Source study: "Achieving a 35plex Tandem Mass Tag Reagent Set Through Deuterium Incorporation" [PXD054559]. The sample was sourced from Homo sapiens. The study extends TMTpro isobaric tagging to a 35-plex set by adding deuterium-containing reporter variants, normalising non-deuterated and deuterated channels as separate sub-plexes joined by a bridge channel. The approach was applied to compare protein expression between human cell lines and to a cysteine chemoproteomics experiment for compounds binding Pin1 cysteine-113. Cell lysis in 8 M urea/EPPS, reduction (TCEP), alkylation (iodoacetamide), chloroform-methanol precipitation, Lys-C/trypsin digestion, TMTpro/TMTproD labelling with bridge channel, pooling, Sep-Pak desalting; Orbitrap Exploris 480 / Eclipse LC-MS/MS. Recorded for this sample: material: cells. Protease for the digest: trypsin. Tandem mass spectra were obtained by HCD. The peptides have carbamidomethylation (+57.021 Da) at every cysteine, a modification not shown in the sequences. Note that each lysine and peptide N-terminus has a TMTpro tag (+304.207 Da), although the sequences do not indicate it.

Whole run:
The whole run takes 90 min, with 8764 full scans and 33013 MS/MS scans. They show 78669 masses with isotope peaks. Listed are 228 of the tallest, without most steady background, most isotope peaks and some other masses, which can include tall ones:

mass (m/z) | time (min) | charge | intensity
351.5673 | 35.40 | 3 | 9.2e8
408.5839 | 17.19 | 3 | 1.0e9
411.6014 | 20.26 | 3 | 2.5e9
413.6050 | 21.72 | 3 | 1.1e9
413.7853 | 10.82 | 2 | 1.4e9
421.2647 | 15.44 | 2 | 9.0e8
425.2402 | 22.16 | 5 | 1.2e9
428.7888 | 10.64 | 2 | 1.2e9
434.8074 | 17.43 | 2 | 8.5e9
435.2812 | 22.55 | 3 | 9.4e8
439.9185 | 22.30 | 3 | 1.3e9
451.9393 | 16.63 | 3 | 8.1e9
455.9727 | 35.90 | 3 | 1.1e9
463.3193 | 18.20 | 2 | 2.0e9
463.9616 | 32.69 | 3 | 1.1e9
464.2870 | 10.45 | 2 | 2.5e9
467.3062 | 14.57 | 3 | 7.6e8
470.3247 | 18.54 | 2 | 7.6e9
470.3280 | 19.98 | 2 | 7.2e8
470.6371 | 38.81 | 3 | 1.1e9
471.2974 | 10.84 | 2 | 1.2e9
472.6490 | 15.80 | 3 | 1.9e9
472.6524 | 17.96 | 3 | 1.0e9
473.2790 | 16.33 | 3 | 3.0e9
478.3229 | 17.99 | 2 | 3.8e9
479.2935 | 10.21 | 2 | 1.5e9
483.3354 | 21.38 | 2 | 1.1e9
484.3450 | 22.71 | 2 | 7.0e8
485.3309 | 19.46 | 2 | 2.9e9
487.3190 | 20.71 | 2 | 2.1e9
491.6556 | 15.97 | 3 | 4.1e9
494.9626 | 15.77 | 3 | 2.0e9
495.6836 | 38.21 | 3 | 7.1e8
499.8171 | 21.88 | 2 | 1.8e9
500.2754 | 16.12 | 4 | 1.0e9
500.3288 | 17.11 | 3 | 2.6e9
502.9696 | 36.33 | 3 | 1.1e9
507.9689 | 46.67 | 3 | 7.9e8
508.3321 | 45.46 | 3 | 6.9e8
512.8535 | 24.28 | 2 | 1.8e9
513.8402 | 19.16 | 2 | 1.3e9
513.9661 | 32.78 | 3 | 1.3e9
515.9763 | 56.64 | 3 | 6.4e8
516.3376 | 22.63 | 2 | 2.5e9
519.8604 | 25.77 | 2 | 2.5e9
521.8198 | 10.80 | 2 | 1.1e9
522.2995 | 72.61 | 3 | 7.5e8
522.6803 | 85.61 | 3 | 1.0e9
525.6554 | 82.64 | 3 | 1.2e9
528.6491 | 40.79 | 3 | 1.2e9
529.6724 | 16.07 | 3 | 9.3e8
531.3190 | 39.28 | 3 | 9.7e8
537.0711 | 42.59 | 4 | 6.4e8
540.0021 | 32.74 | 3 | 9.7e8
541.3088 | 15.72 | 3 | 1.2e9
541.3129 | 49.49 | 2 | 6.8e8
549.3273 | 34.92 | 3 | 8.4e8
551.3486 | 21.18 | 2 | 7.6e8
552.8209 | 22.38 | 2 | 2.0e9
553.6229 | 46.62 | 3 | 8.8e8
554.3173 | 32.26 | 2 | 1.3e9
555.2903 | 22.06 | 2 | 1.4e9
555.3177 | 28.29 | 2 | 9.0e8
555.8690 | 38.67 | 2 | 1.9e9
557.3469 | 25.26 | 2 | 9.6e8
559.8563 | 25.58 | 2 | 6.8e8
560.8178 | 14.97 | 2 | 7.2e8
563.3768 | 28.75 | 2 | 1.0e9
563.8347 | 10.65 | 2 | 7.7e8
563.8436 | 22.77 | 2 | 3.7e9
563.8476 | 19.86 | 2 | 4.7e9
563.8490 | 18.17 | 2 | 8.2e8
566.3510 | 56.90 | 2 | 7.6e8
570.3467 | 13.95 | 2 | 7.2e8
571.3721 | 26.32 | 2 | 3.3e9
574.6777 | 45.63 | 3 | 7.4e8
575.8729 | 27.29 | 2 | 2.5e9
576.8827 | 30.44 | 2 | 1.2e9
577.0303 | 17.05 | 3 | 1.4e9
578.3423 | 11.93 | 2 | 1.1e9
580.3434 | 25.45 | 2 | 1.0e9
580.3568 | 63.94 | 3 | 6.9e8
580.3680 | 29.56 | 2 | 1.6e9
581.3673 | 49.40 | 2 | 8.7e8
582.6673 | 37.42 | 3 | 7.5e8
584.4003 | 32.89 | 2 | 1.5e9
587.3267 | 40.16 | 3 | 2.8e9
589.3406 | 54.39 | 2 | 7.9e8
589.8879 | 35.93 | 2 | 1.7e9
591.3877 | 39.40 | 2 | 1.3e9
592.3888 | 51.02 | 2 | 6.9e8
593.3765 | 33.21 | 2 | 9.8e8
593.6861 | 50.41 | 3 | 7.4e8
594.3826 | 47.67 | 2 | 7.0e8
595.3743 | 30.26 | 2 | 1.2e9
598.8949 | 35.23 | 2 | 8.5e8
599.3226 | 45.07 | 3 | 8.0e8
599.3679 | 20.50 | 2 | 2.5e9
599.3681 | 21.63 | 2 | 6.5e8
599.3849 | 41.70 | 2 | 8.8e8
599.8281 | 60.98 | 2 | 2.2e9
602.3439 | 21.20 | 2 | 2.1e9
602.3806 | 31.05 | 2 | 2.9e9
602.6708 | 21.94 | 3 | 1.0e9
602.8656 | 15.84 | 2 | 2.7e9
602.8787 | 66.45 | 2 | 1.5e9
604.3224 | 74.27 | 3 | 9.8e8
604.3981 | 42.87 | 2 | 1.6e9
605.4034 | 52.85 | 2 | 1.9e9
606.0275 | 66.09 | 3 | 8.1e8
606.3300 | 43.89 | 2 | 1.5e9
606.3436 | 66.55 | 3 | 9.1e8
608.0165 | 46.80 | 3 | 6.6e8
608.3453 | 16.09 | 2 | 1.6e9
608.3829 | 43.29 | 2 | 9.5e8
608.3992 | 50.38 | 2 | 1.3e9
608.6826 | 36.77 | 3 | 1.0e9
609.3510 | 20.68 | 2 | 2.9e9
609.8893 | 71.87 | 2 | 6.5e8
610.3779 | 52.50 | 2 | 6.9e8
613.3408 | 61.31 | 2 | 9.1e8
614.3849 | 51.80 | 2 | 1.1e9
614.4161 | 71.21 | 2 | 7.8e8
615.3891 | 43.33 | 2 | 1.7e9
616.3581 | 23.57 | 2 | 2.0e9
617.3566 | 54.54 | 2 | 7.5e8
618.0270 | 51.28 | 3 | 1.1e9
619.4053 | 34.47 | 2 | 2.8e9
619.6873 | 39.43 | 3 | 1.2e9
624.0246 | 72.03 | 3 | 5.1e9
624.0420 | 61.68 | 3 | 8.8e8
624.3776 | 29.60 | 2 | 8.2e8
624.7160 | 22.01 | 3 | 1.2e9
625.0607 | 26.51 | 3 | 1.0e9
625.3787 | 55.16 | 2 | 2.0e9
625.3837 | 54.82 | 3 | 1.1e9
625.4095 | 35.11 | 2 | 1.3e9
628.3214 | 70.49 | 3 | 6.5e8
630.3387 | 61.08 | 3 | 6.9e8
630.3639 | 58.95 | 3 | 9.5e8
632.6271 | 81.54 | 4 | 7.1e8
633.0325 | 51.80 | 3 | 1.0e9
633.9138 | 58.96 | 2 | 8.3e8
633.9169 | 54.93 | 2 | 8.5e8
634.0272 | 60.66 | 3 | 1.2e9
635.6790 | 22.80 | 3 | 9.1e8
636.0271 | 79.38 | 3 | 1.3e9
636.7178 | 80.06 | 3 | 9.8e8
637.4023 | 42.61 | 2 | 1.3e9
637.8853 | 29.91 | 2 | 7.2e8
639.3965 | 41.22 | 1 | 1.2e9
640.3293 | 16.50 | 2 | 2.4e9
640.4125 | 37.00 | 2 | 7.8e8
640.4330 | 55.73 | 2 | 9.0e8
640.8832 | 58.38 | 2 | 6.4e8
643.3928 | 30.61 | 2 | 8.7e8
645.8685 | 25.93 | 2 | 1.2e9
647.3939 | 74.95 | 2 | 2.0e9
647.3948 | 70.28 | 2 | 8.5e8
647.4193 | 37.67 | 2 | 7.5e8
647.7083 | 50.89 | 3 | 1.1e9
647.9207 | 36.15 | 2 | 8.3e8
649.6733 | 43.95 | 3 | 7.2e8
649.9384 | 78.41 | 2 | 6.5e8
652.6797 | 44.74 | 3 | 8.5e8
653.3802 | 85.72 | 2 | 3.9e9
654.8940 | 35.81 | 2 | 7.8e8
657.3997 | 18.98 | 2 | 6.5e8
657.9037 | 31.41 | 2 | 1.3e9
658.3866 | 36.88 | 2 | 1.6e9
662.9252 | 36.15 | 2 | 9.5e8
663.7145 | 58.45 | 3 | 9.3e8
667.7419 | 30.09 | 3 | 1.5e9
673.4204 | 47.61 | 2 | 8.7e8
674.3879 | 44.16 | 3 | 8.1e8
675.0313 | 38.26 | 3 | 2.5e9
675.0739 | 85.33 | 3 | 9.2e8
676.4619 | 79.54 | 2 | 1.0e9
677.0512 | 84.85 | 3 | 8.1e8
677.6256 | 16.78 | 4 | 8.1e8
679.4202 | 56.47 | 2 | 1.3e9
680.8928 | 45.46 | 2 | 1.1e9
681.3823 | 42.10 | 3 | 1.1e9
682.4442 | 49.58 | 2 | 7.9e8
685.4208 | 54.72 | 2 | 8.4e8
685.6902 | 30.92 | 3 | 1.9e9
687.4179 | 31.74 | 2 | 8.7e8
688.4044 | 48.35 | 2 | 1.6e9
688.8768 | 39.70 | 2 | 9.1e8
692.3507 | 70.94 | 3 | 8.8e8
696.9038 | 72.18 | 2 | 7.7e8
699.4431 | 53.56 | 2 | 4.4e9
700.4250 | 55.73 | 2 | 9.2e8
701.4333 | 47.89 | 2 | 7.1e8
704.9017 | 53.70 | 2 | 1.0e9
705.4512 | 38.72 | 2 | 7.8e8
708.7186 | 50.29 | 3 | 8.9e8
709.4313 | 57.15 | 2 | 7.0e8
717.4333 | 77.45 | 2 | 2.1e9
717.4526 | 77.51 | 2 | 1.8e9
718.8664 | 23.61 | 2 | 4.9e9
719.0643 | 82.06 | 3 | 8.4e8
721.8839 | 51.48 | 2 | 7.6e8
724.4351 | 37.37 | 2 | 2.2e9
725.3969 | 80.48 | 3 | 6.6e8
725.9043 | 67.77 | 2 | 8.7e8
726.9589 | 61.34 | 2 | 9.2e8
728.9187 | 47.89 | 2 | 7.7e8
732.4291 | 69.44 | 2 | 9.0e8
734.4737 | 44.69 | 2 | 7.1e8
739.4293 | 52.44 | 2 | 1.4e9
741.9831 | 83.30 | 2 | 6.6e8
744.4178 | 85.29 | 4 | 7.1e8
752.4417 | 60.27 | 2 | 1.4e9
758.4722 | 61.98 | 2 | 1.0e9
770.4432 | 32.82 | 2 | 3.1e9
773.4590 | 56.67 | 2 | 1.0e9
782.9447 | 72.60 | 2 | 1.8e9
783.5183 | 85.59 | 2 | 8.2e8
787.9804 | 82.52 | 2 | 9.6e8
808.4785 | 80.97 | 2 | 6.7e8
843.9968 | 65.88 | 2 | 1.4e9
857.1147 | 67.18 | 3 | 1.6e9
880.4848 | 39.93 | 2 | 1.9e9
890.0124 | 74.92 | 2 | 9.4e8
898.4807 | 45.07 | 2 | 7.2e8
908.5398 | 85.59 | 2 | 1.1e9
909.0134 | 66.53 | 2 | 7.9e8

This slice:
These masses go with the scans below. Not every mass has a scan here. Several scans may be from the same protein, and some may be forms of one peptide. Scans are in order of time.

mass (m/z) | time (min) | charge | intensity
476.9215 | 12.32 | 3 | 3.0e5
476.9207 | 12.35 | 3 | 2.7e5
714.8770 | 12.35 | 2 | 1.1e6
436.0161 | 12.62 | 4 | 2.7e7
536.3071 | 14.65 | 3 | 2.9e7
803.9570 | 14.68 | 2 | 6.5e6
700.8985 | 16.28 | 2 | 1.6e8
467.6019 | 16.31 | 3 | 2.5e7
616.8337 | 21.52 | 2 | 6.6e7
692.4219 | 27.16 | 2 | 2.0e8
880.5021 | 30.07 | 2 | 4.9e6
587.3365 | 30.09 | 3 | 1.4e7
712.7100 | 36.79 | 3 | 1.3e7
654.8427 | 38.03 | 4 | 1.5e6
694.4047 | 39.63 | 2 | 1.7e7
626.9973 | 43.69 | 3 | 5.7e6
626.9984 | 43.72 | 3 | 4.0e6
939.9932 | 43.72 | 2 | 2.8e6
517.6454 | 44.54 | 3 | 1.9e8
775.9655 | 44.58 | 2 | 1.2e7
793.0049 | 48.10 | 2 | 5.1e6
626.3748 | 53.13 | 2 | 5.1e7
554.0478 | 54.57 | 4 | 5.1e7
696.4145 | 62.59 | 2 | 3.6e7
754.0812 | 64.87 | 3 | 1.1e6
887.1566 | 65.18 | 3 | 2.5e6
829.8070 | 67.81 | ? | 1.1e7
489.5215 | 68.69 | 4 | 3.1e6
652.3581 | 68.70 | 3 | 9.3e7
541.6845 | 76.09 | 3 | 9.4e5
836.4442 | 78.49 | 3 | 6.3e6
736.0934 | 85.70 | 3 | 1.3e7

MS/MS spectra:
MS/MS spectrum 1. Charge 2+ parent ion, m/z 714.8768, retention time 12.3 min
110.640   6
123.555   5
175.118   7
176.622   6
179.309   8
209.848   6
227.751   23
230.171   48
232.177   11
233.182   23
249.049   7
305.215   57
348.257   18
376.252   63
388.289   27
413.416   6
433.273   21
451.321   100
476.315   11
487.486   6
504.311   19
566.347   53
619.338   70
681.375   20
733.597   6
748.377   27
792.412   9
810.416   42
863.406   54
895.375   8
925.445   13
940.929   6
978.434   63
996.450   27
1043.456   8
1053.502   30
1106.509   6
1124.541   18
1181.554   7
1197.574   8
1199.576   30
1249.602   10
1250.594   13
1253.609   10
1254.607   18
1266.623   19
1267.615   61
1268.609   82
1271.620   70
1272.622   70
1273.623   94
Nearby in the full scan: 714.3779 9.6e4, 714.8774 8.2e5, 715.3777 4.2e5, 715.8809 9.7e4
Peak annotations: y1 at 451.32, y2 at 566.35, y3 at 681.38, y4 at 810.42, y5 at 925.45, y7 at 1053.50, b1 at 376.25, b2 at 433.27, b3 at 504.31, b4 at 619.34, b5 at 748.38, b6 at 863.41, b7 at 978.43, y4-H2O at 792.41, a1 at 348.26, a3 at 476.32, whole tag at 305.22
Assignment: AGADEDDK
Confidence: 99%
Protein: Bromodomain-containing protein 2 (BRD2, P25440)

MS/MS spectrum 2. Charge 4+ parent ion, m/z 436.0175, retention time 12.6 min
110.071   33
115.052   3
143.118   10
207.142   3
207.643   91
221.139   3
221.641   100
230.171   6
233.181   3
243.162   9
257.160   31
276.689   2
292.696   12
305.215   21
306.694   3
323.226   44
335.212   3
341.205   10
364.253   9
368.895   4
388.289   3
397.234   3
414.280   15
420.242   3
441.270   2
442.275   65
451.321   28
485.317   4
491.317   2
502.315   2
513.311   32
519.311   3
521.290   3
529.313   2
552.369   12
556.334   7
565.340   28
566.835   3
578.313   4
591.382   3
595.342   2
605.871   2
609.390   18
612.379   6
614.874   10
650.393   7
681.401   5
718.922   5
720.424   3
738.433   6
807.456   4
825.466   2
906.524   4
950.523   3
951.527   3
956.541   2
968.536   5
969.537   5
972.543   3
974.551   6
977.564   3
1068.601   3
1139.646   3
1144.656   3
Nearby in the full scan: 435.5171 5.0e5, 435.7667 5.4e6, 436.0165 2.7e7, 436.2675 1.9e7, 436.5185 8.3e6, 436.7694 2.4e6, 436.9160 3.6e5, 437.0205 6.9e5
Peak annotations: y1 at 451.32, y8++ at 614.87, y9++ at 650.39, b1 at 442.28, b1++ at 221.64, b2 at 513.31, b2++ at 257.16, y8-H2O++ at 605.87, a1 at 414.28, a2 at 485.32, H immonium at 110.07, whole tag at 305.22
Assignment: HAGSLINHRK
Confidence: 80%
Protein: Zinc finger protein 646 (ZNF646, O15015), if the peptide is right

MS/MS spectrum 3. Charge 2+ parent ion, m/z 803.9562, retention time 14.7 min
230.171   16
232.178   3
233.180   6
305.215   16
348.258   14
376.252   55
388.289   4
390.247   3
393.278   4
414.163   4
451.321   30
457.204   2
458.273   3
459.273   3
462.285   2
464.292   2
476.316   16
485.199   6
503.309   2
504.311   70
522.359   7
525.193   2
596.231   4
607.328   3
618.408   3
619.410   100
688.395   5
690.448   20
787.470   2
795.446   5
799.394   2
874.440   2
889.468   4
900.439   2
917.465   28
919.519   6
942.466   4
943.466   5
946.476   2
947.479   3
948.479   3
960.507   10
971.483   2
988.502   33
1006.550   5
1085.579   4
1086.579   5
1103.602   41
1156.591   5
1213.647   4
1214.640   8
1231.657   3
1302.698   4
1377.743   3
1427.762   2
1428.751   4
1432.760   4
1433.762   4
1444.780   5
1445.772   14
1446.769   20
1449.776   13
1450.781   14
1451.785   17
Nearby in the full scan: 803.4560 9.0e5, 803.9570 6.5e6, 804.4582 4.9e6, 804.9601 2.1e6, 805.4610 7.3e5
Peak annotations: y1 at 451.32, y2 at 522.36, y3 at 619.41, y4 at 690.45, y6 at 919.52, y7 at 1006.55, y8 at 1103.60, y9 at 1231.66, b1 at 376.25, b2 at 504.31, b4 at 688.40, b6 at 917.47, b7 at 988.50, b9 at 1156.59, y5-NH3 at 787.47, y8-NH3 at 1086.58, y9-H2O at 1213.65, y9-NH3 at 1214.64, y9-H2O++ at 607.33, b6-NH3 at 900.44, b7-NH3 at 971.48, a1 at 348.26, a2 at 476.32, a6 at 889.47, a7 at 960.51, p-NH3++ at 795.45, internal PSDN at 414.16, internal PSDNA at 485.20, whole tag at 305.22
Assignment: AQPSDNAPAK
Confidence: 99%
Protein: Myc box-dependent-interacting protein 1 (BIN1, O00499)

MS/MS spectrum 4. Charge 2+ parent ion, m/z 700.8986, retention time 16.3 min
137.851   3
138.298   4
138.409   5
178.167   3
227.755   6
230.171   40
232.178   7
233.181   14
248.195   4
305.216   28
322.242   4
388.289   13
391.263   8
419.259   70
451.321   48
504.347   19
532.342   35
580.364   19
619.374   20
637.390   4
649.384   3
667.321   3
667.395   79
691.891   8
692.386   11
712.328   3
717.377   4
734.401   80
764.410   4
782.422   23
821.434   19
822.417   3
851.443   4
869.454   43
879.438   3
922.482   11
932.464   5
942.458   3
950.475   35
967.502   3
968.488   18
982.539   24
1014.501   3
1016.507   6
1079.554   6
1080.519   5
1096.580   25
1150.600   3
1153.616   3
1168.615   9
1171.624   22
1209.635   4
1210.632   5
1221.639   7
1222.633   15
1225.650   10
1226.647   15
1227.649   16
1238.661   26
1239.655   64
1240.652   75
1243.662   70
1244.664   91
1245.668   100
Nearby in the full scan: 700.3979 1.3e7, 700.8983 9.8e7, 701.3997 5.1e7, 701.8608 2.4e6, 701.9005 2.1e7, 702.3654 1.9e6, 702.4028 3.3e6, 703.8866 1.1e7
Peak annotations: y1 at 451.32, y2 at 580.36, y3 at 667.40, y4 at 782.42, y5 at 869.45, y6 at 982.54, b1 at 419.26, b2 at 532.34, b3 at 619.37, b4 at 734.40, b5 at 821.43, b6 at 950.48, y3-H2O at 649.38, y4-H2O at 764.41, y5-H2O at 851.44, b4-NH3 at 717.38, b6-H2O at 932.46, a1 at 391.26, a2 at 504.35, a6 at 922.48, p-H2O++ at 691.89, p-NH3++ at 692.39, whole tag at 305.22
Assignment: NLSDSEK
Confidence: 99%
Protein: Transcription factor A, mitochondrial (TFAM, Q00059)

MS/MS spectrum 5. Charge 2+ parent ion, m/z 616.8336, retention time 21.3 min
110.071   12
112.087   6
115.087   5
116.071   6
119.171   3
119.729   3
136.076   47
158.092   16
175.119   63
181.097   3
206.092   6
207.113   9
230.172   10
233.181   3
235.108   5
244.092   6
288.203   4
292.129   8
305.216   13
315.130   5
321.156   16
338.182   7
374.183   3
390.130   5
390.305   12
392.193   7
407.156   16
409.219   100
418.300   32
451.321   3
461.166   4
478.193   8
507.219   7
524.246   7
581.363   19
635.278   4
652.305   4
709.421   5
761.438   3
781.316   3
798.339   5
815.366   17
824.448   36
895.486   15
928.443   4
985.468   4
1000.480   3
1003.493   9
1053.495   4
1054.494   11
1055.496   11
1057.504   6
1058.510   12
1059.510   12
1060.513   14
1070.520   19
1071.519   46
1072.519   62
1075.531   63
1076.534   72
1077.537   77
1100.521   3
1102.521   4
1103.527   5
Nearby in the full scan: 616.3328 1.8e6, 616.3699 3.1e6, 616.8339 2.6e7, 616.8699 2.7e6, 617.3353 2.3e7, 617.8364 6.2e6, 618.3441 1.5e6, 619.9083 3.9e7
Peak annotations: y1 at 175.12, y2 at 338.18, y3 at 409.22, y4 at 524.25, y5 at 652.31, y6 at 815.37, b1 at 418.30, b2 at 581.36, b3 at 709.42, b4 at 824.45, b5 at 895.49, y1-NH3 at 158.09, y2-NH3 at 321.16, y3-NH3 at 392.19, y4-NH3 at 507.22, y5-NH3 at 635.28, y6-NH3 at 798.34, a1 at 390.31, internal AY-CO at 207.11, internal AY at 235.11, internal QD at 244.09, internal YQ at 292.13, internal QDA at 315.13, internal YQD at 407.16, internal YQDA at 478.19, R-NH3 immonium at 112.09, Y immonium at 136.08, whole tag at 305.22
Assignment: IYQDAYR
Confidence: 99%
Protein: Transcription factor A, mitochondrial (TFAM, Q00059)

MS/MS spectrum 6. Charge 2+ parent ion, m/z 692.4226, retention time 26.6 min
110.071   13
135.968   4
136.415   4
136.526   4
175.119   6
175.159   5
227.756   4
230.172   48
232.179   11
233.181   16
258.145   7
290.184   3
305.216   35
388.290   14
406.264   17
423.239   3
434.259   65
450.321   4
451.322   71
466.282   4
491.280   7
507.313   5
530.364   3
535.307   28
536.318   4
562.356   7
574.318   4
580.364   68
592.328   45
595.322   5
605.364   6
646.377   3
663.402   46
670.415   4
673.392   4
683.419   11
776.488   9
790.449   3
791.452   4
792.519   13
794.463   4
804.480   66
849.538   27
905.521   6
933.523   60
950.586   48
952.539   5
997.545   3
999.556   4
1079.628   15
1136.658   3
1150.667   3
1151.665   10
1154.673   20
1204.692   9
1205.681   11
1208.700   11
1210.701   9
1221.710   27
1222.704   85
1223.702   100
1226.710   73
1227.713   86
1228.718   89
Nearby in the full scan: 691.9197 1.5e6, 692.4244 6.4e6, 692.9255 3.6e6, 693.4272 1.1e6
Peak annotations: y1 at 451.32, y2 at 580.36, y4 at 792.52, y5 at 849.54, y6 at 950.59, b1 at 434.26, b2 at 535.31, b3 at 592.33, b5 at 804.48, b6 at 933.52, y2-H2O at 562.36, b3-H2O at 574.32, b4-H2O at 673.39, a1 at 406.26, a2 at 507.31, a5 at 776.49, p-H2O++ at 683.42, internal TGV at 258.15, whole tag at 305.22
Assignment: ETGVIEK
Confidence: 90%
Protein: Cold shock domain-containing protein E1 (CSDE1, O75534)

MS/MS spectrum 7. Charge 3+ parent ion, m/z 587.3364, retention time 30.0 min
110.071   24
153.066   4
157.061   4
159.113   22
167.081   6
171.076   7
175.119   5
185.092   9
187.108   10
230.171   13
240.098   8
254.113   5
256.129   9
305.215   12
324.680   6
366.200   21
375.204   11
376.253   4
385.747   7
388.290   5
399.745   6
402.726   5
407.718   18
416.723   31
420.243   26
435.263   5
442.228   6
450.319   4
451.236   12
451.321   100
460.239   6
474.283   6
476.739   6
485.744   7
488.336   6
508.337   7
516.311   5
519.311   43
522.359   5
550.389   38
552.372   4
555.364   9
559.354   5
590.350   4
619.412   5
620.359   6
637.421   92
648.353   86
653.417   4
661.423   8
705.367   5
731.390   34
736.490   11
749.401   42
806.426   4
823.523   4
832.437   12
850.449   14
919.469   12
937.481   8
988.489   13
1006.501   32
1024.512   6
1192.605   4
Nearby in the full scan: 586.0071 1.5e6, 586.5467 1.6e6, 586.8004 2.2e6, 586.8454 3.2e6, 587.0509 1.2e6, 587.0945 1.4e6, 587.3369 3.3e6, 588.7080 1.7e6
Peak annotations: y1 at 451.32, y2 at 550.39, y3 at 637.42, y4 at 736.49, y5 at 823.52, b1 at 420.24, b2 at 519.31, b3 at 648.35, b4 at 749.40, b5 at 850.45, b6 at 937.48, b7 at 1024.51, y3-H2O at 619.41, b4-H2O at 731.39, b5-H2O at 832.44, b6-H2O at 919.47, b7-H2O at 1006.50, b9-H2O at 1192.61, a3 at 620.36, internal SV-CO at 159.11, internal SV at 187.11, whole tag at 305.22
Assignment: DVETTSSVSVK
Confidence: 99%
Protein: BRCA1-A complex subunit RAP80 (UIMC1, Q96RL1)

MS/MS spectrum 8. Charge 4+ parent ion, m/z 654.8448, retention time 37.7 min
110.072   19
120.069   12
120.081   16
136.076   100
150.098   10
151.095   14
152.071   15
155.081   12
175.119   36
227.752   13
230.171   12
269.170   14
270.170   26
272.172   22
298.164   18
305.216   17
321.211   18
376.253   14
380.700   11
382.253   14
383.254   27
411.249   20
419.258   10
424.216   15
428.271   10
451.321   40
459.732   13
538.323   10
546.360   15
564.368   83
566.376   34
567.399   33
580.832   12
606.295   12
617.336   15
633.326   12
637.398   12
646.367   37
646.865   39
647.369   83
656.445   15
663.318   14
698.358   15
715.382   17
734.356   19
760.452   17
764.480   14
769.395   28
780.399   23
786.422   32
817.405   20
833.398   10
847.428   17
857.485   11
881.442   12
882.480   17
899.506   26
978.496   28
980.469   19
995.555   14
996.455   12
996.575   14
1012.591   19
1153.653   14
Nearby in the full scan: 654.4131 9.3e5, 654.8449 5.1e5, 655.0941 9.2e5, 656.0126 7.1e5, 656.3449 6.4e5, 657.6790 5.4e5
Peak annotations: y1 at 451.32, b1 at 376.25, b8-H2O at 847.43, F immonium at 120.08, whole tag at 305.22
Assignment: ASGSGGGSAALGPSGFGPSGGSGTK
Confidence: 60%
Protein: Bromodomain-containing protein 2 (BRD2, P25440), if the peptide is right

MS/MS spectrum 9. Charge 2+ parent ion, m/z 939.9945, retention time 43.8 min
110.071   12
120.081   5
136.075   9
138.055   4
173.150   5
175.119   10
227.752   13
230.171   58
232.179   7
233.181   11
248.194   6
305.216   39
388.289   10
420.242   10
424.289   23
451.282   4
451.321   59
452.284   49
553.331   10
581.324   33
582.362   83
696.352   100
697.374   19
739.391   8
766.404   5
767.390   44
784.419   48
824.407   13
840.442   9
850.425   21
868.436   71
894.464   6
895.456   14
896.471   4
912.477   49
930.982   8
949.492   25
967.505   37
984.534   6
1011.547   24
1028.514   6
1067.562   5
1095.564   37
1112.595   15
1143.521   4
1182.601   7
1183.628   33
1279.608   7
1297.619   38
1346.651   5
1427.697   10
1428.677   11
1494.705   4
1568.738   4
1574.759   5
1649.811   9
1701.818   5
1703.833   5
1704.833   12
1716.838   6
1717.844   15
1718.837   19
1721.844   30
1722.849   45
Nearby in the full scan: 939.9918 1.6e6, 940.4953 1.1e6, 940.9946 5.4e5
Peak annotations: y1 at 451.32, y2 at 582.36, y4 at 784.42, y5 at 912.48, y6 at 1011.55, y7 at 1112.60, y8 at 1183.63, y10 at 1427.70, b1 at 452.28, b2 at 581.32, b3 at 696.35, b4 at 767.39, b5 at 868.44, b6 at 967.51, b7 at 1095.56, b8 at 1182.60, b9 at 1297.62, b10 at 1428.68, y4-H2O at 766.40, y5-H2O at 894.46, y5-NH3 at 895.46, b5-H2O at 850.43, b6-H2O at 949.49, b9-H2O at 1279.61, a1 at 424.29, a2 at 553.33, a4 at 739.39, a5 at 840.44, a7 at 1067.56, p-H2O++ at 930.98, F immonium at 120.08, whole tag at 305.22
Assignment: FEDATVQSDMK
Confidence: 99%
Protein: Heat shock-related 70 kDa protein 2 (HSPA2, P54652)

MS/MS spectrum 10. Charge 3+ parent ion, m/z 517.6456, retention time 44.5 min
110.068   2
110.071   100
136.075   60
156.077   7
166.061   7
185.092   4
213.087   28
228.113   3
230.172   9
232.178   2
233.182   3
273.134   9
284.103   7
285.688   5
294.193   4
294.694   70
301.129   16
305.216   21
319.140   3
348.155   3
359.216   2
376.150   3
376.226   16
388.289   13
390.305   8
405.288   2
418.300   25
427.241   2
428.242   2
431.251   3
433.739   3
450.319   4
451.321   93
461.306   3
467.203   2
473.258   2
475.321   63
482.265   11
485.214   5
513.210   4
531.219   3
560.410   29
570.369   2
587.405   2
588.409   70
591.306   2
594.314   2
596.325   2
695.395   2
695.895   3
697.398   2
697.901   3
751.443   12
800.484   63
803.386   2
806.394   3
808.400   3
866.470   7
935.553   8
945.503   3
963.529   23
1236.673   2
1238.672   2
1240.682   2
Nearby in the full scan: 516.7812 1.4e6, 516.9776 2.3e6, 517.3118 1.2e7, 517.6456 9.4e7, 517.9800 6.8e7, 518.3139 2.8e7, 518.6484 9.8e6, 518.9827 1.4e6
Peak annotations: y1 at 451.32, y2++ at 294.69, y3 at 751.44, y3++ at 376.23, y4 at 866.47, y4++ at 433.74, y5++ at 482.27, b1 at 418.30, b2 at 475.32, b3 at 588.41, b5 at 800.48, y2-H2O at 570.37, y5-H2O++ at 473.26, a1 at 390.31, a3 at 560.41, internal PD-CO at 185.09, internal PD at 213.09, internal YH-CO at 273.13, internal YH at 301.13, internal PDY at 376.15, internal PDYH at 513.21, H immonium at 110.07, Y immonium at 136.08, whole tag at 305.22
Assignment: LGLPDYHK
Confidence: 99%
Protein: Bromodomain-containing protein 2 (BRD2, P25440)

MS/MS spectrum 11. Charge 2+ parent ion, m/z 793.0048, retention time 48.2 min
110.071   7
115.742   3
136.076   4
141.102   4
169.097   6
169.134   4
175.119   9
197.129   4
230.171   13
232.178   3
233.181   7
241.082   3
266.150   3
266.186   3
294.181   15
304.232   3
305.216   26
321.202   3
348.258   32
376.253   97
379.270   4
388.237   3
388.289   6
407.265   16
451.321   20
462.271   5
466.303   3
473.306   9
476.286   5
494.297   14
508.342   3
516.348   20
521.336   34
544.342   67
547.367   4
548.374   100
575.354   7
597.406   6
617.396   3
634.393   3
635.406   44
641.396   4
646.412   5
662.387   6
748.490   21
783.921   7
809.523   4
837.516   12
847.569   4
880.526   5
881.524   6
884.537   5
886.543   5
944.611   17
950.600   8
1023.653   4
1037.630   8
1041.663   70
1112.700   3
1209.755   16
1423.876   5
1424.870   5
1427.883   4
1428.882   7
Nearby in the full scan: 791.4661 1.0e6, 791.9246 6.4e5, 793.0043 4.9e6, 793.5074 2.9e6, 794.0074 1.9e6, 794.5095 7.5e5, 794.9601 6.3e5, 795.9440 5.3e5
Peak annotations: y1 at 451.32, y2 at 548.37, y3 at 635.41, y4 at 748.49, y6 at 944.61, y7 at 1041.66, y7++ at 521.34, y8 at 1112.70, y9 at 1209.76, b1 at 376.25, b2 at 473.31, b3 at 544.34, b4 at 641.40, b6 at 837.52, b7 at 950.60, b8 at 1037.63, y3-H2O at 617.40, y7-H2O at 1023.65, a1 at 348.26, a3 at 516.35, a6 at 809.52, internal PA-CO at 141.10, internal PA at 169.10, internal PV-CO at 169.13, internal PV at 197.13, internal PAP at 266.15, internal PPV at 294.18, internal PPVL at 407.27, internal PAPPV at 462.27, internal PPVLS at 494.30, internal PAPPVL at 575.35, whole tag at 305.22
Assignment: APAPPVLSPK
Confidence: 99%
Protein: EH domain-binding protein 1 (EHBP1, Q8NDI1)

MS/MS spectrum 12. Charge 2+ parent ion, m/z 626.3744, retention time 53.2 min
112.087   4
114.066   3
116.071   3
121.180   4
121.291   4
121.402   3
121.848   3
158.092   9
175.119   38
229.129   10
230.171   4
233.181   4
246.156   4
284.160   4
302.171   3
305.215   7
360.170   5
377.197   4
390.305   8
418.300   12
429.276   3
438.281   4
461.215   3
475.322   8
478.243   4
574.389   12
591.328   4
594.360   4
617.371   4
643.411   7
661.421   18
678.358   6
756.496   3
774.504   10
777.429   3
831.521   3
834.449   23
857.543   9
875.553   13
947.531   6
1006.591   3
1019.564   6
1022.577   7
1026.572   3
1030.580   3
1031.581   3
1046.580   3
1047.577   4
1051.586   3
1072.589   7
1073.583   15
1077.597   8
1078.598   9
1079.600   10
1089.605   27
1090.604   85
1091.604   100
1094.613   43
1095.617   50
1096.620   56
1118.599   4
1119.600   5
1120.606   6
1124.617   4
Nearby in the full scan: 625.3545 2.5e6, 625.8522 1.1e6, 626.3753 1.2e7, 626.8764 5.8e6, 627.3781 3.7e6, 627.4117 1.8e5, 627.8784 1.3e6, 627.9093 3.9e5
Peak annotations: y1 at 175.12, y2 at 246.16, y3 at 377.20, y4 at 478.24, y5 at 591.33, y6 at 678.36, y7 at 777.43, y8 at 834.45, b1 at 418.30, b2 at 475.32, b3 at 574.39, b4 at 661.42, b5 at 774.50, b6 at 875.55, b7 at 1006.59, y1-NH3 at 158.09, y2-NH3 at 229.13, y3-NH3 at 360.17, y4-NH3 at 461.22, b4-H2O at 643.41, b5-H2O at 756.50, b6-H2O at 857.54, a1 at 390.31, p-H2O++ at 617.37, internal SLT-H2O at 284.16, internal SLT at 302.17, R-NH3 immonium at 112.09, whole tag at 305.22
Assignment: LGVSLTMAR
Confidence: 99%
Protein: Elongator complex protein 6 (ELP6, Q0PNE2)

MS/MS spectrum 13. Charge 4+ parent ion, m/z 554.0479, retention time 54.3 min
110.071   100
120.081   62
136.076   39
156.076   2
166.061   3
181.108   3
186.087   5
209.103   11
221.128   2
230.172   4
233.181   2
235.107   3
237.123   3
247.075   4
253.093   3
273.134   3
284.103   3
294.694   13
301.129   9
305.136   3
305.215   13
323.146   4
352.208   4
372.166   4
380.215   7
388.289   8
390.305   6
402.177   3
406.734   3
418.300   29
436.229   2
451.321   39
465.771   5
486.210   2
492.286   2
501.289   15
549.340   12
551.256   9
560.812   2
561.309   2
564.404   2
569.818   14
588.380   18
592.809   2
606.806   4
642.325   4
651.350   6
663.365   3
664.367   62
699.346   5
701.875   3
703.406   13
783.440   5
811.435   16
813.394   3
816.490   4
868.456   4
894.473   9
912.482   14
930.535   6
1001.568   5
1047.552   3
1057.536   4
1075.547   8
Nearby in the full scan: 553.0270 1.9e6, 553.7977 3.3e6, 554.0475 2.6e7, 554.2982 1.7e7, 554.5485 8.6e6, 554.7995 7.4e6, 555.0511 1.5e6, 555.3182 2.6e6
Peak annotations: y1 at 451.32, y2 at 588.38, y2++ at 294.69, y3 at 703.41, y3++ at 352.21, y4 at 816.49, y5 at 930.54, y5++ at 465.77, y6 at 1001.57, y6++ at 501.29, y7++ at 569.82, y7+++ at 380.22, y8++ at 651.35, y9++ at 701.88, b1 at 418.30, b2 at 549.34, b3 at 664.37, b4 at 811.44, b5 at 912.48, b6 at 1075.55, b7++ at 606.81, b8++ at 642.33, b9++ at 699.35, y6-H2O++ at 492.29, y7-H2O++ at 560.81, y7-NH3++ at 561.31, b5-H2O at 894.47, b6-H2O at 1057.54, a1 at 390.31, a4 at 783.44, a6 at 1047.55, internal HA-CO at 181.11, internal AN at 186.09, internal HA at 209.10, internal MD at 247.08, internal DH at 253.09, internal YH-CO at 273.13, internal YH at 301.13, internal HAN at 323.15, internal YHA at 372.17, internal TYH at 402.18, internal HANI at 436.23, internal YHAN at 486.21, H immonium at 110.07, F immonium at 120.08, Y immonium at 136.08, whole tag at 305.22
Assignment: LMDFTYHANIDHK
Confidence: 99%
Protein: Zinc finger CCCH domain-containing protein 7A (ZC3H7A, Q8IWR0)

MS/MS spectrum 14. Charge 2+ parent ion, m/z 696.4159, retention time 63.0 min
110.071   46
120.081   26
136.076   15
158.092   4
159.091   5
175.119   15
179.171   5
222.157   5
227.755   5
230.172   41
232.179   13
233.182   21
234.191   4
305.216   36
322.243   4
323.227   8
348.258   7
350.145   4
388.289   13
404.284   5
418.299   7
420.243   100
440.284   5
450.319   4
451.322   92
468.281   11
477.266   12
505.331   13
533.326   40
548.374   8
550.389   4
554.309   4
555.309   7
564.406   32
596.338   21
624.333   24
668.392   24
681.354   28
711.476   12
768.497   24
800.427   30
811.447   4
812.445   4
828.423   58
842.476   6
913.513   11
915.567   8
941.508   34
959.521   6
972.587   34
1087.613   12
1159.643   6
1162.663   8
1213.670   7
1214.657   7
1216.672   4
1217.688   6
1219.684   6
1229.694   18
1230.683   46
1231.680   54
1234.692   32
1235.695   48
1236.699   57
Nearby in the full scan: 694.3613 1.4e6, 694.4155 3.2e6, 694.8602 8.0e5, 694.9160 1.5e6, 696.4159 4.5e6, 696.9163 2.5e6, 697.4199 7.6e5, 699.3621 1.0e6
Peak annotations: y1 at 451.32, y2 at 564.41, y3 at 711.48, y4 at 768.50, y5 at 915.57, y6 at 972.59, b1 at 420.24, b2 at 477.27, b3 at 624.33, b4 at 681.35, b5 at 828.42, b6 at 941.51, a3 at 596.34, a5 at 800.43, a6 at 913.51, F immonium at 120.08, whole tag at 305.22
Assignment: DGFGFIK
Confidence: 99%
Protein: Cold shock domain-containing protein E1 (CSDE1, O75534)

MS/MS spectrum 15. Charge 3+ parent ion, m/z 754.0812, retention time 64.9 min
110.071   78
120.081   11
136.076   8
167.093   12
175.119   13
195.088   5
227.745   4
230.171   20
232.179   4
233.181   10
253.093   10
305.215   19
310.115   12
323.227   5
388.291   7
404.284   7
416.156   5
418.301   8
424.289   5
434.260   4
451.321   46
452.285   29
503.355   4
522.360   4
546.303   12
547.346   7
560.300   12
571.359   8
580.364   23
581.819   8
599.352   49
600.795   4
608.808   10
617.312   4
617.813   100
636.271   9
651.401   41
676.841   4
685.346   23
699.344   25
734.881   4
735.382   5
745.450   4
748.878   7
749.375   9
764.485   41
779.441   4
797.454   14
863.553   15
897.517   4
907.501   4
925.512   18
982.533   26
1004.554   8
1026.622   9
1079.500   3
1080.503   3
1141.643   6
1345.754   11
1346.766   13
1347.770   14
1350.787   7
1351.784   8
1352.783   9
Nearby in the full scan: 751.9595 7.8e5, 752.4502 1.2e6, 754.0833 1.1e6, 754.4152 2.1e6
Peak annotations: y1 at 451.32, y2 at 580.36, y3 at 651.40, y4 at 764.49, y5 at 863.55, y6 at 1026.62, y7 at 1141.64, b1 at 452.29, b2 at 599.35, b4 at 797.45, b5 at 925.51, b6 at 982.53, b7++ at 560.30, b8++ at 617.81, b9++ at 699.34, b10++ at 748.88, b4-H2O at 779.44, b5-H2O at 907.50, b8-H2O++ at 608.81, a1 at 424.29, a2 at 571.36, a5 at 897.52, internal GH-CO at 167.09, internal GH at 195.09, internal HD at 253.09, internal GHD at 310.12, internal HDY at 416.16, internal PTQGHD at 636.27, H immonium at 110.07, F immonium at 120.08, Y immonium at 136.08, whole tag at 305.22, b10++ M+1 at 749.38
Assignment: FFPTQGHDYVLAEK
Confidence: 99%
Protein: Activating signal cointegrator 1 complex subunit 3 (ASCC3, Q8N3C0)

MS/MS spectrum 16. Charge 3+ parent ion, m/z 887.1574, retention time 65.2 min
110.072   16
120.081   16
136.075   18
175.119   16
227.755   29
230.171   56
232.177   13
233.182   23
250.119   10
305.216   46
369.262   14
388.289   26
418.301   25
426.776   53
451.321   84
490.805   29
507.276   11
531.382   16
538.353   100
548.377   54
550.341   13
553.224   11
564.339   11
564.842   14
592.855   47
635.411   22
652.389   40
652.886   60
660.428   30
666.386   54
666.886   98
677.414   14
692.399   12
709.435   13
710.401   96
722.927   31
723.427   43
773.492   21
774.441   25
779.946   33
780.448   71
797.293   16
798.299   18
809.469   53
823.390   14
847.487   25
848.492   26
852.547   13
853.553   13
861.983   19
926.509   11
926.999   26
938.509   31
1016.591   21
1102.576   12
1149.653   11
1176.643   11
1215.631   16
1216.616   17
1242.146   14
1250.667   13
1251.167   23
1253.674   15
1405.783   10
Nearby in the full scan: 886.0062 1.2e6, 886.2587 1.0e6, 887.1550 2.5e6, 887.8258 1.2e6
Peak annotations: y1 at 451.32, y2 at 538.35, y4 at 710.40, y5 at 809.47, y6 at 938.51, b1++ at 369.26, b2 at 852.55, b2++ at 426.78, b3++ at 490.81, b4++ at 564.34, b5++ at 592.86, b6++ at 666.39, b7++ at 722.93, b8++ at 779.95, F immonium at 120.08, Y immonium at 136.08, whole tag at 305.22, b4++ M+1 at 564.84, b7++ M+1 at 723.43, b2 M+1 at 853.55
Assignment: KDQFGFINYEVGDSK
Confidence: 99%
Protein: Cold shock domain-containing protein E1 (CSDE1, O75534)

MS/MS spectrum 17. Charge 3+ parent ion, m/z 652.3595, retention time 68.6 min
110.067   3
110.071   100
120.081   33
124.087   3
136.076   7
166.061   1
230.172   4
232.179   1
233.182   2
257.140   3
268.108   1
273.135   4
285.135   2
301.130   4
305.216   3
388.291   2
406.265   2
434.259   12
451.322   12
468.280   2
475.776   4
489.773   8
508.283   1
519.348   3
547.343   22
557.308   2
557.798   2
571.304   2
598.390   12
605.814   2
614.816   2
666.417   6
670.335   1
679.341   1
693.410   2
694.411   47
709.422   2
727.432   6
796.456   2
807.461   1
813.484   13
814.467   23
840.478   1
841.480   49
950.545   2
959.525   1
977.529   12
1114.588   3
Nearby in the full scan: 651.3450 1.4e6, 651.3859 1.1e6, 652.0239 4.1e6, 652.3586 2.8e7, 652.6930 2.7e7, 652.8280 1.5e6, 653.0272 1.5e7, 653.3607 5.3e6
Peak annotations: y1 at 451.32, y2 at 598.39, y3 at 727.43, y4 at 814.47, y5 at 977.53, y6 at 1114.59, y6++ at 557.80, b1 at 434.26, b2 at 547.34, b3 at 694.41, b4 at 841.48, b5++ at 489.77, b6++ at 571.30, b7++ at 614.82, b8++ at 679.34, y3-H2O at 709.42, y4-H2O at 796.46, y5-H2O at 959.53, b7-H2O++ at 605.81, b8-H2O++ at 670.34, a1 at 406.27, a2 at 519.35, a3 at 666.42, a4 at 813.48, internal FH-CO at 257.14, internal HY-CO at 273.14, internal FH at 285.14, internal HY at 301.13, H immonium at 110.07, F immonium at 120.08, Y immonium at 136.08, whole tag at 305.22
Assignment: EIFFHYSEFK
Confidence: 99%
Protein: Cold shock domain-containing protein E1 (CSDE1, O75534)

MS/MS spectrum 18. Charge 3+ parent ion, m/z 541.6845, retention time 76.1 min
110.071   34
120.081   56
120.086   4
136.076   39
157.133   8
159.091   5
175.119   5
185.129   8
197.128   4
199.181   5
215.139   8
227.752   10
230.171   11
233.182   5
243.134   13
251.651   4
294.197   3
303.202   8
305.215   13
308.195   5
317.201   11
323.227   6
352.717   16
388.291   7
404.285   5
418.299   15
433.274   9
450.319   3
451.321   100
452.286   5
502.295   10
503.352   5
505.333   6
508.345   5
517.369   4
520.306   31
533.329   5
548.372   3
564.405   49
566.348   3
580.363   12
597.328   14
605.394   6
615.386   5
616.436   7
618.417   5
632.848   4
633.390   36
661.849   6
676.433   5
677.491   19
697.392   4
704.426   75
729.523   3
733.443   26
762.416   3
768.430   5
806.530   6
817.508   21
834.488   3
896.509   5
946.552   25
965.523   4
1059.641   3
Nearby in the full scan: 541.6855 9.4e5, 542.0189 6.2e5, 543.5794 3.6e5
Peak annotations: y1 at 451.32, y2 at 564.41, y3 at 677.49, y4 at 806.53, b1 at 433.27, b2 at 520.31, b3 at 633.39, b4 at 704.43, b5 at 817.51, b6 at 946.55, b7 at 1059.64, b2-H2O at 502.30, b3-H2O at 615.39, a3 at 605.39, a4 at 676.43, internal IA-CO at 157.13, internal IA at 185.13, internal LE-CO at 215.14, internal LE at 243.13, whole tag at 305.22
Assignment: QSIALELIK
Confidence: 99%
Protein: Rho guanine nucleotide exchange factor 11 (ARHGEF11, O15085)

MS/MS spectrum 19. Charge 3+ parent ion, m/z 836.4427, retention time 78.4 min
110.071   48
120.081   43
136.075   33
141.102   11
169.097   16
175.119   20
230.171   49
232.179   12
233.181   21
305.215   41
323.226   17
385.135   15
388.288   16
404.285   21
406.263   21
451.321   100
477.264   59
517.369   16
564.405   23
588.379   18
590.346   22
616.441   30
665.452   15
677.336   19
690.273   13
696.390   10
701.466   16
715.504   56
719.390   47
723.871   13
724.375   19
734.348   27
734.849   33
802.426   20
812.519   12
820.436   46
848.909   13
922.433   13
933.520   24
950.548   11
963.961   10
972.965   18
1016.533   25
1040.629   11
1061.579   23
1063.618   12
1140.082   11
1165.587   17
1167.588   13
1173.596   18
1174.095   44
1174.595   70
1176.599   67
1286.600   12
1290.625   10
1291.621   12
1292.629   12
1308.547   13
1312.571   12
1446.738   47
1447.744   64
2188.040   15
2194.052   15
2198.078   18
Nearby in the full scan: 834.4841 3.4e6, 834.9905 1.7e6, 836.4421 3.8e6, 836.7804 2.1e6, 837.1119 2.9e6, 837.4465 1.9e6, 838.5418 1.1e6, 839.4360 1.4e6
Peak annotations: y1 at 451.32, y2 at 564.41, y3 at 665.45, y4 at 812.52, y6 at 1040.63, y10 at 1446.74, y10++ at 723.87, b2 at 477.26, b3 at 590.35, b4 at 719.39, b5 at 820.44, b6 at 933.52, b7 at 1061.58, b5-H2O at 802.43, F immonium at 120.08, whole tag at 305.22, y10++ M+1 at 724.38, y10 M+1 at 1447.74
Assignment: GDLETLQPGDDVEFTIK and a sodium ion in place of a proton (+21.982 Da), position not fixed by the fragments
Confidence: 90%
Protein: Cold shock domain-containing protein E1 (CSDE1, O75534)

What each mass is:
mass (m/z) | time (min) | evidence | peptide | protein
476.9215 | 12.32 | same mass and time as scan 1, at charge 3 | AGADEDDK | BRD2
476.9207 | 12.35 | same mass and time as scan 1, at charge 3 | AGADEDDK | BRD2
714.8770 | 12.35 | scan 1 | AGADEDDK | BRD2
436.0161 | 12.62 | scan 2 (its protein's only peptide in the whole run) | HAGSLINHRK (uncertain) | ZNF646, if the peptide is right (rests on one peptide)
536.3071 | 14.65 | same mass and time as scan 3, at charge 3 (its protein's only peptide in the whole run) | AQPSDNAPAK | BIN1 (rests on one peptide)
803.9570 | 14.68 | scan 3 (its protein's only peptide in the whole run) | AQPSDNAPAK | BIN1 (rests on one peptide)
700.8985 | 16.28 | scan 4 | NLSDSEK | TFAM
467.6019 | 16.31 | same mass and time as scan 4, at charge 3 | NLSDSEK | TFAM
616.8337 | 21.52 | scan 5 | IYQDAYR | TFAM
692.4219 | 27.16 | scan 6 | ETGVIEK | CSDE1
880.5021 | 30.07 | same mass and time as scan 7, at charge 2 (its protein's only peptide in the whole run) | DVETTSSVSVK | UIMC1 (rests on one peptide)
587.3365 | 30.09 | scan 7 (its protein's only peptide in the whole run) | DVETTSSVSVK | UIMC1 (rests on one peptide)
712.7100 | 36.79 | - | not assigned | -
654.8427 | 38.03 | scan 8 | ASGSGGGSAALGPSGFGPSGGSGTK (uncertain) | BRD2, if the peptide is right
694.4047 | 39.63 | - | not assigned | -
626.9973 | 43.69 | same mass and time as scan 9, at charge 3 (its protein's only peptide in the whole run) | FEDATVQSDMK | HSPA2 (rests on one peptide)
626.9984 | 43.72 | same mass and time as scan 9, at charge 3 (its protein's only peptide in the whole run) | FEDATVQSDMK | HSPA2 (rests on one peptide)
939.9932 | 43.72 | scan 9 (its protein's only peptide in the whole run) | FEDATVQSDMK | HSPA2 (rests on one peptide)
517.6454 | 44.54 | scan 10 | LGLPDYHK | BRD2
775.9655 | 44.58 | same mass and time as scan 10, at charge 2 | LGLPDYHK | BRD2
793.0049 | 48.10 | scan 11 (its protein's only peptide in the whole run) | APAPPVLSPK | EHBP1 (rests on one peptide)
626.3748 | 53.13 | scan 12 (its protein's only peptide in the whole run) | LGVSLTMAR | ELP6 (rests on one peptide)
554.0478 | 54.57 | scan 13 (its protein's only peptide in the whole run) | LMDFTYHANIDHK | ZC3H7A (rests on one peptide)
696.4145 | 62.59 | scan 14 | DGFGFIK | CSDE1
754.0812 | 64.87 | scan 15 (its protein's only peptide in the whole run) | FFPTQGHDYVLAEK | ASCC3 (rests on one peptide)
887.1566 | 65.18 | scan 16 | KDQFGFINYEVGDSK | CSDE1
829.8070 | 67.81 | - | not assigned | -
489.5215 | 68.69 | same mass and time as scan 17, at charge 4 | EIFFHYSEFK | CSDE1
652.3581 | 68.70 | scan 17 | EIFFHYSEFK | CSDE1
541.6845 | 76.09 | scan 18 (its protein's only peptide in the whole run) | QSIALELIK | ARHGEF11 (rests on one peptide)
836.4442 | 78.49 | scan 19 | GDLETLQPGDDVEFTIK and a sodium ion in place of a proton (+21.982 Da), position not fixed by the fragments | CSDE1
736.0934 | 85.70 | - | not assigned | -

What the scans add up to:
- Scans 1 and 10: 2 peptides of Bromodomain-containing protein 2 (BRD2, P25440). These scans cover residues 108-115 and 567-574 of its 801 residues. Scan 8 may belong here too.
- Scans 4 and 5: 2 peptides of Transcription factor A, mitochondrial (TFAM, Q00059). These scans cover residues 98-104 and 191-197 of its 246 residues.
- Scans 6, 14, 16, 17 and 19: 5 peptides of Cold shock domain-containing protein E1 (CSDE1, O75534). These scans cover residues 26-32, 208-234, 358-364 and 682-696 of its 798 residues.